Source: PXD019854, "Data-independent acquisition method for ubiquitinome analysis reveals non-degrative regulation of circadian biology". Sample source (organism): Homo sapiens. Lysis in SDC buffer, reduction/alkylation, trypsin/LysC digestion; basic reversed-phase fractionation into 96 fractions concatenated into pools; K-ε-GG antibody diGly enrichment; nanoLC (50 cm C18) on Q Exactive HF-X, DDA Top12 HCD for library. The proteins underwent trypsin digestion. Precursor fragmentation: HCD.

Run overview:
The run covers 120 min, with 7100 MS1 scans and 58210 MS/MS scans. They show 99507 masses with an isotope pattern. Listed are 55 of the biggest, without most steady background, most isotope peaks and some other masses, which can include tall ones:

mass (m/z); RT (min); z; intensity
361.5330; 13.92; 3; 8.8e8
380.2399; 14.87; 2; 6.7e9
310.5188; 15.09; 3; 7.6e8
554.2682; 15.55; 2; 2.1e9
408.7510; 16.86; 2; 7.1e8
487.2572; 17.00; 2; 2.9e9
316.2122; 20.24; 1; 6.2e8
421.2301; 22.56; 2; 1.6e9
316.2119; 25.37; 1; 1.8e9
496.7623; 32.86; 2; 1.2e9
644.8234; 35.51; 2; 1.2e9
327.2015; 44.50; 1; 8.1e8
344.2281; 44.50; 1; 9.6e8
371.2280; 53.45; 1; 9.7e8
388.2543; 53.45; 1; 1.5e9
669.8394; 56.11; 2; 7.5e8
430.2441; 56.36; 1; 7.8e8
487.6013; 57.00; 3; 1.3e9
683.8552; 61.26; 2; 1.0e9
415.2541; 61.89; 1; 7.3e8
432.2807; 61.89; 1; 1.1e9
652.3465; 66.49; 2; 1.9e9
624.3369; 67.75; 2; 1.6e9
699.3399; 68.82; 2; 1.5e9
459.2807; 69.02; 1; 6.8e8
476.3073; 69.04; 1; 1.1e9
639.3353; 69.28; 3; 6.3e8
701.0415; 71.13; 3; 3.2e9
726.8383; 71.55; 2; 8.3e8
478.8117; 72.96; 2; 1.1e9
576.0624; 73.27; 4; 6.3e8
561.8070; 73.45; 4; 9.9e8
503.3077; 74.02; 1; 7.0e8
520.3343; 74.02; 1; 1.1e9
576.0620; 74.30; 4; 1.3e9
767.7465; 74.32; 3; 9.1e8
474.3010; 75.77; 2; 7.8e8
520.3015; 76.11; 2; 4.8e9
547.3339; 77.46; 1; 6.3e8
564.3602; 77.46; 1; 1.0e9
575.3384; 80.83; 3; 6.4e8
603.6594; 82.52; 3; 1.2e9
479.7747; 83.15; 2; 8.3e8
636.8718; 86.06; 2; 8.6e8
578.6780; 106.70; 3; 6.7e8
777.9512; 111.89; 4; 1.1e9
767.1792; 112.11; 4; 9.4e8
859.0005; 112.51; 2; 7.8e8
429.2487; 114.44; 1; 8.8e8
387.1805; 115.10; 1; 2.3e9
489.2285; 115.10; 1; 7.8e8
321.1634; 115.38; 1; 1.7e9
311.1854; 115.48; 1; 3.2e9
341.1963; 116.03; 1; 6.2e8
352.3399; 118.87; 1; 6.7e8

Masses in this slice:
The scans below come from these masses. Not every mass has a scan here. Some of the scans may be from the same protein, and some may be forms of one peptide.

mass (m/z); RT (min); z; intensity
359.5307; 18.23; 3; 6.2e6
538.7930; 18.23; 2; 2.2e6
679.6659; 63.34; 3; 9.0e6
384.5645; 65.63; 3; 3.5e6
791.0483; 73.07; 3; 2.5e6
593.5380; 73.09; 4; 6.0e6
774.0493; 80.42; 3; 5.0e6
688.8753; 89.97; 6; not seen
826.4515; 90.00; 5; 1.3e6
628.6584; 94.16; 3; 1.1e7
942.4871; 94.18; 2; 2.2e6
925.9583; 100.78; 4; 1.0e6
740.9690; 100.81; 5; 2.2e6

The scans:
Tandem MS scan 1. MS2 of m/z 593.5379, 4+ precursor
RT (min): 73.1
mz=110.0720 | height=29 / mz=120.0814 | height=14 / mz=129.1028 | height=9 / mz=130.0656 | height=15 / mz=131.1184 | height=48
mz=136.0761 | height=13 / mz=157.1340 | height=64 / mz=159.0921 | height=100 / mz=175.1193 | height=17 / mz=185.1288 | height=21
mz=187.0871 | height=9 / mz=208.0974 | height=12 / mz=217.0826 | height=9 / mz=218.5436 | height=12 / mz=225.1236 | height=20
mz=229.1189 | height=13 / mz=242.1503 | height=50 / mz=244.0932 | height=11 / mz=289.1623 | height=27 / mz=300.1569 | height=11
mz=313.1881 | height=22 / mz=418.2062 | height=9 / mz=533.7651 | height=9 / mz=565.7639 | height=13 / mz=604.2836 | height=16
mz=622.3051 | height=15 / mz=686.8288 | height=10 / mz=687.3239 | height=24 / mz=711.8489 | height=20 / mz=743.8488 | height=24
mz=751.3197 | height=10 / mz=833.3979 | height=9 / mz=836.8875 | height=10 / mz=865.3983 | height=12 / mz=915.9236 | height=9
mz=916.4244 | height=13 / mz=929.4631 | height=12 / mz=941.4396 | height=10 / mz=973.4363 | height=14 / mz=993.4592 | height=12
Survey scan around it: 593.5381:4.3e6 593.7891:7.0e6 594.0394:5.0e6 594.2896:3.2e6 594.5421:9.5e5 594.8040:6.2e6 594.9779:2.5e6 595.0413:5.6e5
Annotated peaks:
m/z 175.1193: y1
m/z 289.1623: y2
m/z 418.2062: y3
m/z 604.2836: y4
m/z 751.3197: y5
m/z 993.4592: y6
m/z 565.7639: y7++
m/z 622.3051: y8++
m/z 686.8288: y9++
m/z 743.8488: y10++
m/z 836.8875: y11++
m/z 865.3983: y12++
m/z 915.9236: y13++
m/z 973.4363: y14++
m/z 242.1503: b2
m/z 313.1881: b3
m/z 687.3239: y5-CH4SO
m/z 929.4631: y6-CH4SO
m/z 533.7651: y7-CH4SO++
m/z 711.8489: y10-CH4SO++
m/z 833.3979: y12-CH4SO++
m/z 941.4396: y14-CH4SO++
m/z 225.1236: b2-NH3
m/z 157.1340: int. AL-CO
m/z 185.1288: int. AL
m/z 217.0826: int. DT
m/z 229.1189: int. LD
m/z 244.0932: int. NE
m/z 300.1569: int. ALD
m/z 110.0720: immonium H
m/z 159.0921: immonium W
m/z 916.4244: y13++ iso1
Proposed peptide: LQALDTGWNELHK[GG]M[Oxidation]WENR
How sure: secure
Source protein: Spectrin beta chain, non-erythrocytic 1 (SPTBN1, Q01082)

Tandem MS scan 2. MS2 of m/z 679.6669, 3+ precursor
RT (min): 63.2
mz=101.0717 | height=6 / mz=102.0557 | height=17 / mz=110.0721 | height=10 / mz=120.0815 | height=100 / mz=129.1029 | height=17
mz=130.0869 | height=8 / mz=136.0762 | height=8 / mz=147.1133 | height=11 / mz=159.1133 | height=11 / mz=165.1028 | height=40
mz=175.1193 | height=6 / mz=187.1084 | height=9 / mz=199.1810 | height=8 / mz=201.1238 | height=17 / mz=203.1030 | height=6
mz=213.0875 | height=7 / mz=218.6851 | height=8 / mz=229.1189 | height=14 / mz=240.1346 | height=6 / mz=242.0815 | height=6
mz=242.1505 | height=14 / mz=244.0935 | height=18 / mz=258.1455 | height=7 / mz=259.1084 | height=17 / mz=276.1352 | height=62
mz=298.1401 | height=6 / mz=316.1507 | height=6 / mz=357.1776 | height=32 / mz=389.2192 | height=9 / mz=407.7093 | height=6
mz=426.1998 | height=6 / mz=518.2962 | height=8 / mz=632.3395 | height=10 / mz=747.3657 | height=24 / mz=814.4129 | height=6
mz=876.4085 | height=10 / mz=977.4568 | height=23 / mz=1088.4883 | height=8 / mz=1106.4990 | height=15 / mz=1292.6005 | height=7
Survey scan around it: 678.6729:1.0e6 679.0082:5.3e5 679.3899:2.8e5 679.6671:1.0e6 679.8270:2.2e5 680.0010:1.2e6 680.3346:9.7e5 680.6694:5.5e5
Annotated peaks:
m/z 147.1133: y1
m/z 518.2962: y3
m/z 632.3395: y4
m/z 747.3657: y5
m/z 876.4085: y6
m/z 977.4568: y7
m/z 1106.4990: y8
m/z 1292.6005: y10
m/z 276.1352: b2
m/z 389.2192: b3
m/z 129.1029: y1-H2O
m/z 130.0869: y1-NH3
m/z 258.1455: y2-H2O
m/z 1088.4883: y8-H2O
m/z 259.1084: b2-NH3
m/z 814.4129: b7-H2O
m/z 159.1133: int. SV-CO
m/z 187.1084: int. SV
m/z 201.1238: int. IS
m/z 229.1189: int. DI
m/z 242.1505: int. QI
m/z 244.0935: int. QD
m/z 298.1401: int. DIS-H2O
m/z 316.1507: int. DIS
m/z 357.1776: int. IQD
m/z 101.0717: immonium Q
m/z 102.0557: immonium E
m/z 120.0815: immonium F
Proposed peptide: FQIQDISVETEDNK[GG]EK
How sure: secure
Source protein: Spectrin beta chain, non-erythrocytic 1 (SPTBN1, Q01082) (or a close relative)

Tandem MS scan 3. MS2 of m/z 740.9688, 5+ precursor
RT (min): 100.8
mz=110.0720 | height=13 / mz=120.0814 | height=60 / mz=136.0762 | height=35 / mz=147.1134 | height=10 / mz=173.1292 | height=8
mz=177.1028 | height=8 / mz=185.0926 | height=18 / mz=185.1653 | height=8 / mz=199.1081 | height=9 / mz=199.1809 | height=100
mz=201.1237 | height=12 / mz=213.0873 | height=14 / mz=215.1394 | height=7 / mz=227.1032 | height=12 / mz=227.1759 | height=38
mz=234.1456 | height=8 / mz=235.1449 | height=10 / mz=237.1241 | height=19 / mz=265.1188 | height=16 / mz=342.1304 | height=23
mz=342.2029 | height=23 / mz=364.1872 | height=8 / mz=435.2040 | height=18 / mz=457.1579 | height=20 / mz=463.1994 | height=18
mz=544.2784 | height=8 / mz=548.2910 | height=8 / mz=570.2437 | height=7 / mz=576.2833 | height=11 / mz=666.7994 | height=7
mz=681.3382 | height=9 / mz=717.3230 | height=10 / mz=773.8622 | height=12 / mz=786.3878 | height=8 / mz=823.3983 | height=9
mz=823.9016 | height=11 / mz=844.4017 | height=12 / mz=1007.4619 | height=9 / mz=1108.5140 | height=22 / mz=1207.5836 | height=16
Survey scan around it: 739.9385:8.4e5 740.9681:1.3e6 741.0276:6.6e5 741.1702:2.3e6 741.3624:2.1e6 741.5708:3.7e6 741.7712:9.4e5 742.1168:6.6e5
Annotated peaks:
m/z 147.1134: y1
m/z 234.1456: y2
m/z 544.2784: y4
m/z 681.3382: y5
m/z 844.4017: y6
m/z 1007.4619: y7
m/z 1108.5140: y8
m/z 1207.5836: y9
m/z 227.1759: b2
m/z 342.2029: b3
m/z 364.1872: y3-NH3
m/z 199.1809: a2
m/z 173.1292: int. IS-CO
m/z 185.0926: int. DP-CO
m/z 199.1081: int. PE-CO
m/z 201.1237: int. IS
m/z 213.0873: int. DP
m/z 215.1394: int. IT
m/z 227.1032: int. PE
m/z 237.1241: int. TY-CO
m/z 265.1188: int. TY
m/z 342.1304: int. DPE
m/z 457.1579: int. DPED
m/z 110.0720: immonium H
m/z 120.0814: immonium F
m/z 136.0762: immonium Y
Proposed peptide: LLDPEDISVDHPDEK[GG]SIITYVVTYYHYFSK
How sure: probable
Source protein: Spectrin beta chain, non-erythrocytic 1 (SPTBN1, Q01082)

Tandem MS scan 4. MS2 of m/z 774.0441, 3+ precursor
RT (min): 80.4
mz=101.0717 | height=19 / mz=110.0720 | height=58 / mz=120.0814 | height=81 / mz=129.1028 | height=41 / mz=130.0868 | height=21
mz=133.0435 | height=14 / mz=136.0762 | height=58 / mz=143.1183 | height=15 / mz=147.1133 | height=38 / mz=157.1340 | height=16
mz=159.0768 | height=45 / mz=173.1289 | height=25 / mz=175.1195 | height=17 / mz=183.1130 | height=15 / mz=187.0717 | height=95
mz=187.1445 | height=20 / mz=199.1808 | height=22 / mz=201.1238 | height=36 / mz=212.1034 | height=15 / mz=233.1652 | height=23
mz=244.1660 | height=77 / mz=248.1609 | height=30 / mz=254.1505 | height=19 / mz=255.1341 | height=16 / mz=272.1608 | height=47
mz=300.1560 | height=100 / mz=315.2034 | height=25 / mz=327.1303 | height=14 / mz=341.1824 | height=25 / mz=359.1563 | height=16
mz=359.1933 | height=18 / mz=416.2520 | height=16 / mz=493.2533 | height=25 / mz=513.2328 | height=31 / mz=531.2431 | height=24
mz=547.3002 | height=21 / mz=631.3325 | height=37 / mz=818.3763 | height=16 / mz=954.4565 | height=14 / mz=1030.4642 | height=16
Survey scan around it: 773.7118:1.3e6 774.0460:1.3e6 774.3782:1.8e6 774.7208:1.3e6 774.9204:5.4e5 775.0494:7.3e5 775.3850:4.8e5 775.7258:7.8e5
Annotated peaks:
m/z 147.1133: y1
m/z 248.1609: y2
m/z 1030.4642: y8
m/z 187.0717: b2
m/z 300.1560: b3
m/z 129.1028: y1-H2O
m/z 130.0868: y1-NH3
m/z 359.1933: y3-H2O
m/z 159.0768: a2
m/z 272.1608: a3
m/z 173.1289: int. LS-CO
m/z 183.1130: int. LS-H2O
m/z 201.1238: int. LS
m/z 101.0717: immonium Q
m/z 110.0720: immonium H
m/z 133.0435: immonium C(cam)
m/z 136.0762: immonium Y
Proposed peptide: DALLSALSIQN[Deamidated]YHLEC[Carbamidomethyl]NETK
How sure: uncertain
Next best: DALLSALSIQ[Deamidated]NYHLEC[Carbamidomethyl]NETK (outside chance); DALLSALSIQNYHLEC[Carbamidomethyl]NETK via the M+1 peak (outside chance)
Source protein: Spectrin beta chain, non-erythrocytic 1 (SPTBN1, Q01082), if the peptide is right

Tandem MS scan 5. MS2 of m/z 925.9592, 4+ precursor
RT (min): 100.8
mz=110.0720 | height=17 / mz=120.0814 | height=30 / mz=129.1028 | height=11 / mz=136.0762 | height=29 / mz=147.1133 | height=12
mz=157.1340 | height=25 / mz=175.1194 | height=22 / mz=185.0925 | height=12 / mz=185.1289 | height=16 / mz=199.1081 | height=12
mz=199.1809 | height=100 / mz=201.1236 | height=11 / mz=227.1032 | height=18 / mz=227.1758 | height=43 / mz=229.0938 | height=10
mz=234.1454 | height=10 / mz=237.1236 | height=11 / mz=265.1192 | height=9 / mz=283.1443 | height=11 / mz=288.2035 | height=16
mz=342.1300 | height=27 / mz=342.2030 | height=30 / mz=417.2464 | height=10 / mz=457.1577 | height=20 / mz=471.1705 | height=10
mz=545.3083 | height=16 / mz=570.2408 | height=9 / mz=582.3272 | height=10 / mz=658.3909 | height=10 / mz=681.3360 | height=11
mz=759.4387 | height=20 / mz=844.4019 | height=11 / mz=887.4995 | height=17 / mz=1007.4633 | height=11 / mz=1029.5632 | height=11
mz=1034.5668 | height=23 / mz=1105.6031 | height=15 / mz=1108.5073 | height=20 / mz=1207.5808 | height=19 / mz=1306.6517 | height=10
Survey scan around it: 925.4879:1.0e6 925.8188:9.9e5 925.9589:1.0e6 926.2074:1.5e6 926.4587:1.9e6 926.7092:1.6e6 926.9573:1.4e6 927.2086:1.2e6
Same neutral mass as scan 3, in a different charge state and at about the same time. The peaks in common include scan 3's b3, y1, y2, y5, y6, y7, y8 and y9.
Annotated peaks:
m/z 147.1133: y1
m/z 234.1454: y2
m/z 681.3360: y5
m/z 844.4019: y6
m/z 1007.4633: y7
m/z 1108.5073: y8
m/z 1207.5808: y9
m/z 1306.6517: y10
m/z 227.1758: b2
m/z 342.2030: b3
m/z 129.1028: y1-H2O
m/z 199.1809: a2
m/z 199.1081: int. PE-CO
m/z 201.1236: int. IS
m/z 227.1032: int. PE
m/z 237.1236: int. TY-CO
m/z 265.1192: int. TY
m/z 342.1300: int. DPE
m/z 457.1577: int. DPED
m/z 110.0720: immonium H
m/z 120.0814: immonium F
m/z 136.0762: immonium Y
Proposed peptide: LLDPEDISVDHPDEK[GG]SIITYVVTYYHYFSK
How sure: probable
Source protein: Spectrin beta chain, non-erythrocytic 1 (SPTBN1, Q01082)

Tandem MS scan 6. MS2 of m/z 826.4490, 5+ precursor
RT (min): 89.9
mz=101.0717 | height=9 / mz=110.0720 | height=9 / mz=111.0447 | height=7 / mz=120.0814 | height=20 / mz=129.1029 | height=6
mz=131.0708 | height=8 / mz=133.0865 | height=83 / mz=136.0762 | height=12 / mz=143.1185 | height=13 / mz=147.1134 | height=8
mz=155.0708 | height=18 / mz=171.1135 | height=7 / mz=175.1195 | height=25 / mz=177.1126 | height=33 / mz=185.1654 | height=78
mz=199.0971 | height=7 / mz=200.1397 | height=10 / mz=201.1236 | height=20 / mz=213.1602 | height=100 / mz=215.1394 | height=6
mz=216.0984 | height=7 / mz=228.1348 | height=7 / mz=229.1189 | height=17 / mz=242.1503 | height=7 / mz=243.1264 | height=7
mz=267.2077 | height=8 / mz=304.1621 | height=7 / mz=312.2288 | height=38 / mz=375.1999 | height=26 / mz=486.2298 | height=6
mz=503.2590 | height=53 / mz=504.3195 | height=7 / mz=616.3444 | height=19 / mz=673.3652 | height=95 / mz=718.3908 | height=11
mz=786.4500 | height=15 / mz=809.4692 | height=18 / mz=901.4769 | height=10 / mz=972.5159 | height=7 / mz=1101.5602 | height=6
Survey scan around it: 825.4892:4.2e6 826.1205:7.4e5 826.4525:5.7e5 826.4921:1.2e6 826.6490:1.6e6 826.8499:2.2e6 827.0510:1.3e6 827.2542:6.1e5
Annotated peaks:
m/z 175.1195: y1
m/z 304.1621: y2
m/z 375.1999: y3
m/z 503.2590: y4
m/z 616.3444: y5
m/z 673.3652: y6
m/z 786.4500: y7
m/z 901.4769: y8
m/z 972.5159: y9
m/z 1101.5602: y10
m/z 213.1602: b2
m/z 312.2288: b3
m/z 486.2298: y4-NH3
m/z 243.1264: y4-H2O++
m/z 185.1654: a2
m/z 143.1185: int. LG-CO
m/z 171.1135: int. LG
m/z 201.1236: int. LS
m/z 215.1394: int. TL
m/z 216.0984: int. SQ
m/z 229.1189: int. VE
m/z 242.1503: int. LQ
m/z 101.0717: immonium Q
m/z 110.0720: immonium H
m/z 136.0762: immonium Y
Proposed peptide: VLVLSQDYGK[GG]HLLGVEDLLQK[GG]HTLVEADIGIQAER
How sure: outside chance
Source protein: Spectrin beta chain, non-erythrocytic 1 (SPTBN1, Q01082), if the peptide is right

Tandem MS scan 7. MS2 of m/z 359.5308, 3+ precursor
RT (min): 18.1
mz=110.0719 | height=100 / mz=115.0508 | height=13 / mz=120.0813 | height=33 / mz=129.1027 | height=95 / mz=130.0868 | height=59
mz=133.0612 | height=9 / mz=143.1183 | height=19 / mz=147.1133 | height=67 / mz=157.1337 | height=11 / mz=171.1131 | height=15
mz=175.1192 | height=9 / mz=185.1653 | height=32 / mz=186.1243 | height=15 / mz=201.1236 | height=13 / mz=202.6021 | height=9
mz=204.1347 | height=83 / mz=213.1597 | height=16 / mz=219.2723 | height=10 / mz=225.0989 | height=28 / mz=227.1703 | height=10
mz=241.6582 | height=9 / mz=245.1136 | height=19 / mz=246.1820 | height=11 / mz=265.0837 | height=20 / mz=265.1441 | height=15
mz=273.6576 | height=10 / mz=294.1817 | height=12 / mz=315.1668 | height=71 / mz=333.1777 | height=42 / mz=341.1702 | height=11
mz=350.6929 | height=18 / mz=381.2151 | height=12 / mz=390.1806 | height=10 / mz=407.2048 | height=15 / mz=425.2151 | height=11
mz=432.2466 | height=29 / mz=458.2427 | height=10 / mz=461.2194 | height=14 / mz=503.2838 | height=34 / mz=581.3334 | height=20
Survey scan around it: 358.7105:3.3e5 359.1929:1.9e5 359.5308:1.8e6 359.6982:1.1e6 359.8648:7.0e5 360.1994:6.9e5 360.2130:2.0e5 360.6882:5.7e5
Annotated peaks:
m/z 147.1133: y1
m/z 204.1347: y2
m/z 333.1777: y3
m/z 432.2466: y4
m/z 503.2838: y5
m/z 390.1806: b2
m/z 461.2194: b3
m/z 129.1027: y1-H2O
m/z 130.0868: y1-NH3
m/z 186.1243: y2-H2O
m/z 315.1668: y3-H2O
Proposed peptide: M[Oxidation]K[GG]ALAVEGK
How sure: secure
Source protein: Spectrin beta chain, non-erythrocytic 1 (SPTBN1, Q01082) (or a close relative)

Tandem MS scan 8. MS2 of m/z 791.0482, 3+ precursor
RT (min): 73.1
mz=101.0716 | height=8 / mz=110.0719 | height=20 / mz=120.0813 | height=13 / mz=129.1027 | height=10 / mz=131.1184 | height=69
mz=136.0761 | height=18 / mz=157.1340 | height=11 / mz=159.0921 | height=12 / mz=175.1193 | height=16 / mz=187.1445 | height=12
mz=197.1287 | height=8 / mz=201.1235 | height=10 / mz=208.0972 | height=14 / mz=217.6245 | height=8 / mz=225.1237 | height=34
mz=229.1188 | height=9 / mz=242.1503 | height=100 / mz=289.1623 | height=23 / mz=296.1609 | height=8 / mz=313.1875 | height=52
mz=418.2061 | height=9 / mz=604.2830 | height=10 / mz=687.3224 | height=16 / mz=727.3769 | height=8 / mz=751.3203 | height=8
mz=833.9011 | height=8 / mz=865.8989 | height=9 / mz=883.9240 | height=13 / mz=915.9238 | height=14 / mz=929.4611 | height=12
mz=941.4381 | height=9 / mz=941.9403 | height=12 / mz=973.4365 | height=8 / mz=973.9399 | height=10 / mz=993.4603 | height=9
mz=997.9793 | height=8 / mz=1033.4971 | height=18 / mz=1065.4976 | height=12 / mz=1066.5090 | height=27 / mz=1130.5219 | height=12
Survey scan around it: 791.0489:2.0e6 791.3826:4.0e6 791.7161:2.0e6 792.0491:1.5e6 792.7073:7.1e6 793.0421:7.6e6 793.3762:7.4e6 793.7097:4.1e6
The same neutral mass as scan 1, at another charge and at about the same time. The peaks in common include that scan's y1, y2, y3, y4, y5, y6, y13++ and y14++.
Annotated peaks:
m/z 175.1193: y1
m/z 289.1623: y2
m/z 418.2061: y3
m/z 604.2830: y4
m/z 751.3203: y5
m/z 993.4603: y6
m/z 1130.5219: y7
m/z 915.9238: y13++
m/z 973.4365: y14++
m/z 1065.4976: y16++
m/z 242.1503: b2
m/z 313.1875: b3
m/z 687.3224: y5-CH4SO
m/z 929.4611: y6-CH4SO
m/z 883.9240: y13-CH4SO++
m/z 941.4381: y14-CH4SO++
m/z 1033.4971: y16-CH4SO++
m/z 225.1237: b2-NH3
m/z 296.1609: b3-NH3
m/z 201.1235: int. LD-CO
m/z 229.1188: int. LD
m/z 101.0716: immonium Q
m/z 110.0719: immonium H
m/z 159.0921: immonium W
m/z 941.9403: y14-CH4SO++ iso1
m/z 973.9399: y14++ iso1
Proposed peptide: LQALDTGWNELHK[GG]M[Oxidation]WENR
How sure: secure
Source protein: Spectrin beta chain, non-erythrocytic 1 (SPTBN1, Q01082)

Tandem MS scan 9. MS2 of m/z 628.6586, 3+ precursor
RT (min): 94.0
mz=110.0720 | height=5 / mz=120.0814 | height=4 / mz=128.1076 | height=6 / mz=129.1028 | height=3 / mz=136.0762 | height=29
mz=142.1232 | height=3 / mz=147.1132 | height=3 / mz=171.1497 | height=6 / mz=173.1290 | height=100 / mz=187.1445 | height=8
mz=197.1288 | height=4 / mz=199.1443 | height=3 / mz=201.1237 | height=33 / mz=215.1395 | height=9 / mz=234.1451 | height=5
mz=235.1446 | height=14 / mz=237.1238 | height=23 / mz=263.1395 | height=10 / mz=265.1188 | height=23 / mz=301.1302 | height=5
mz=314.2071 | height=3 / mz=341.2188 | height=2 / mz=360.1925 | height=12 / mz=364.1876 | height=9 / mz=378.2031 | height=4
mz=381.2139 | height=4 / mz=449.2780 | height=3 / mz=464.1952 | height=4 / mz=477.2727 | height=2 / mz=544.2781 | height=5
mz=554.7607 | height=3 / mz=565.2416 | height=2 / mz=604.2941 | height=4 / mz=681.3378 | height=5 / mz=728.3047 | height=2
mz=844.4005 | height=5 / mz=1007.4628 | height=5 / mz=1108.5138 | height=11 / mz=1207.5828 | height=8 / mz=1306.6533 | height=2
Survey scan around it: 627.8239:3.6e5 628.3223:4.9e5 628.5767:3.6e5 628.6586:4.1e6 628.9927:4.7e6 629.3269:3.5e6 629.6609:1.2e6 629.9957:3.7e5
Relative to scan 3, this peptide measures about 1816.85 Da lighter. Shared peaks include scan 3's y1, y2, y4, y5, y6, y7, y8 and y9.
Annotated peaks:
m/z 147.1132: y1
m/z 234.1451: y2
m/z 381.2139: y3
m/z 544.2781: y4
m/z 681.3378: y5
m/z 844.4005: y6
m/z 1007.4628: y7
m/z 1108.5138: y8
m/z 554.7607: y8++
m/z 1207.5828: y9
m/z 604.2941: y9++
m/z 1306.6533: y10
m/z 201.1237: b2
m/z 314.2071: b3
m/z 129.1028: y1-H2O
m/z 364.1876: y3-NH3
m/z 173.1290: a2
m/z 171.1497: int. VV-CO
m/z 187.1445: int. IT-CO
m/z 197.1288: int. IT-H2O
m/z 199.1443: int. VV
m/z 215.1395: int. IT
m/z 235.1446: int. YV-CO
m/z 237.1238: int. TY-CO
m/z 263.1395: int. YV
m/z 265.1188: int. TY
m/z 301.1302: int. YH
m/z 360.1925: int. ITY-H2O
m/z 378.2031: int. ITY
m/z 464.1952: int. YYH
m/z 477.2727: int. ITYV
m/z 565.2416: int. TYYH
m/z 110.0720: immonium H
m/z 120.0814: immonium F
m/z 136.0762: immonium Y
Proposed peptide: SIITYVVTYYHYFSK
How sure: secure
Source protein: Spectrin beta chain, non-erythrocytic 1 (SPTBN1, Q01082)

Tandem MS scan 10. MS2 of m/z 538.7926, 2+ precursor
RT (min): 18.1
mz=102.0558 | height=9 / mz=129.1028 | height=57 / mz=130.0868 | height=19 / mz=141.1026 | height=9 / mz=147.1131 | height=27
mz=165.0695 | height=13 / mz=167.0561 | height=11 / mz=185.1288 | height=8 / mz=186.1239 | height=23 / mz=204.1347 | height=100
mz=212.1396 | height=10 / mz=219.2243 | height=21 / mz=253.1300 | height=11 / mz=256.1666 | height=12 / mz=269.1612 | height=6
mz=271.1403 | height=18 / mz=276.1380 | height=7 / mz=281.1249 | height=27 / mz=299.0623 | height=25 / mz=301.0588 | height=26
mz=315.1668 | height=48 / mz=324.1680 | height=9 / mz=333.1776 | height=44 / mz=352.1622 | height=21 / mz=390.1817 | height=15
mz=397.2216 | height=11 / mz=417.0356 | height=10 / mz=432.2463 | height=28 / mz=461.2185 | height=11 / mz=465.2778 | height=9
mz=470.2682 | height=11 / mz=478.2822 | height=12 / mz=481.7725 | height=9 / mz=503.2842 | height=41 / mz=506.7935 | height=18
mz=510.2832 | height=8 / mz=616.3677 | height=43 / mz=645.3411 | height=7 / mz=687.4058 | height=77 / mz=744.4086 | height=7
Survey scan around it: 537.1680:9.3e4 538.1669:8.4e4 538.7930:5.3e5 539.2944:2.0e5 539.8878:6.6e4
The same neutral mass as scan 7, in a different charge state and at about the same time. Shared peaks include that scan's b2, b3, y1, y2, y3, y4 and y5.
Annotated peaks:
m/z 147.1131: y1
m/z 204.1347: y2
m/z 333.1776: y3
m/z 432.2463: y4
m/z 503.2842: y5
m/z 616.3677: y6
m/z 687.4058: y7
m/z 465.2778: y8++
m/z 390.1817: b2
m/z 461.2185: b3
m/z 645.3411: b5
m/z 744.4086: b6
m/z 129.1028: y1-H2O
m/z 130.0868: y1-NH3
m/z 186.1239: y2-H2O
m/z 315.1668: y3-H2O
m/z 397.2216: b3-CH4SO
m/z 506.7935: precursor-CH4SO++
m/z 185.1288: int. AL
m/z 256.1666: int. ALA
m/z 102.0558: immonium E
Proposed peptide: M[Oxidation]K[GG]ALAVEGK
How sure: secure
Source protein: Spectrin beta chain, non-erythrocytic 1 (SPTBN1, Q01082) (or a close relative)

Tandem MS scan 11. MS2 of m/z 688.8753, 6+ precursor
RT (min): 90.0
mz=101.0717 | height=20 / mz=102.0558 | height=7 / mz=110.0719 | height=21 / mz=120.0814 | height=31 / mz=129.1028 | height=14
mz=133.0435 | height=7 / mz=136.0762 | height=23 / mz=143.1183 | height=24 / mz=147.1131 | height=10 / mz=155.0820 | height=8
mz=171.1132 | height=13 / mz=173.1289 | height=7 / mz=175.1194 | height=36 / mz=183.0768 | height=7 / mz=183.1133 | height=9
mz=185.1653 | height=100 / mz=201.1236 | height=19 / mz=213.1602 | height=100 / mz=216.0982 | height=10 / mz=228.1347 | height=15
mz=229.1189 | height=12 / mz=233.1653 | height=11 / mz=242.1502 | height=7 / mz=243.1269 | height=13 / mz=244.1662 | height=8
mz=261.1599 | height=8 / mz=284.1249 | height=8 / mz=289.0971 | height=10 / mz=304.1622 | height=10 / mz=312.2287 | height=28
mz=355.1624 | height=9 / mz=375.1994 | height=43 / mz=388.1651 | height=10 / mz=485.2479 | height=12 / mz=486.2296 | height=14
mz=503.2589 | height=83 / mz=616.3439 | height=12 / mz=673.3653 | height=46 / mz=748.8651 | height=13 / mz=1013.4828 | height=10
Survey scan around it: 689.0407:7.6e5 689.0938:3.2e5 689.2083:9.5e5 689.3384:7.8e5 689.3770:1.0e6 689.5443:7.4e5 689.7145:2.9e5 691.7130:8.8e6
Annotated peaks:
m/z 175.1194: y1
m/z 304.1622: y2
m/z 375.1994: y3
m/z 503.2589: y4
m/z 616.3439: y5
m/z 673.3653: y6
m/z 213.1602: b2
m/z 312.2287: b3
m/z 485.2479: y4-H2O
m/z 486.2296: y4-NH3
m/z 243.1269: y4-H2O++
m/z 185.1653: a2
m/z 143.1183: int. LG-CO
m/z 171.1132: int. LG
m/z 173.1289: int. LS-CO
m/z 183.1133: int. LS-H2O
m/z 201.1236: int. LS
m/z 216.0982: int. SQ
m/z 229.1189: int. VE
m/z 242.1502: int. LQ
m/z 101.0717: immonium Q
m/z 102.0558: immonium E
m/z 110.0719: immonium H
m/z 136.0762: immonium Y
Proposed peptide: VLVLSQDYGK[GG]HLLGVEDLLQK[GG]HTLVEADIGIQAER
How sure: outside chance
Source protein: Spectrin beta chain, non-erythrocytic 1 (SPTBN1, Q01082), if the peptide is right

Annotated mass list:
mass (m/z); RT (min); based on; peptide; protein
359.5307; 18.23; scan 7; M[Oxidation]K[GG]ALAVEGK; SPTBN1 (or a close relative)
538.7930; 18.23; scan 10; M[Oxidation]K[GG]ALAVEGK; SPTBN1 (or a close relative)
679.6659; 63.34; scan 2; FQIQDISVETEDNK[GG]EK; SPTBN1 (or a close relative)
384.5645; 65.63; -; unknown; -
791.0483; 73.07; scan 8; LQALDTGWNELHK[GG]M[Oxidation]WENR; SPTBN1
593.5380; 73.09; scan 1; LQALDTGWNELHK[GG]M[Oxidation]WENR; SPTBN1
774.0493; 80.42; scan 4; DALLSALSIQN[Deamidated]YHLEC[Carbamidomethyl]NETK (only a guess); SPTBN1, if the peptide is right
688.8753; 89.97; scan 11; VLVLSQDYGK[GG]HLLGVEDLLQK[GG]HTLVEADIGIQAER (only a guess); SPTBN1, if the peptide is right
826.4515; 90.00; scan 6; VLVLSQDYGK[GG]HLLGVEDLLQK[GG]HTLVEADIGIQAER (only a guess); SPTBN1, if the peptide is right
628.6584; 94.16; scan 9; SIITYVVTYYHYFSK; SPTBN1
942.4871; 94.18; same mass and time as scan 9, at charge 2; SIITYVVTYYHYFSK; SPTBN1
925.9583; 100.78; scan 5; LLDPEDISVDHPDEK[GG]SIITYVVTYYHYFSK; SPTBN1
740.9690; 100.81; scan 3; LLDPEDISVDHPDEK[GG]SIITYVVTYYHYFSK; SPTBN1

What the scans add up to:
- Scans 1, 2, 3, 5, 7, 8, 9 and 10: 5 peptides of Spectrin beta chain, non-erythrocytic 1 (SPTBN1, Q01082). These scans cover residues 157-172, 250-288 and 1144-1161 of its 2364 residues. 2 of the peptides could also come from a close relative. Scans 4, 6 and 11 may belong here too.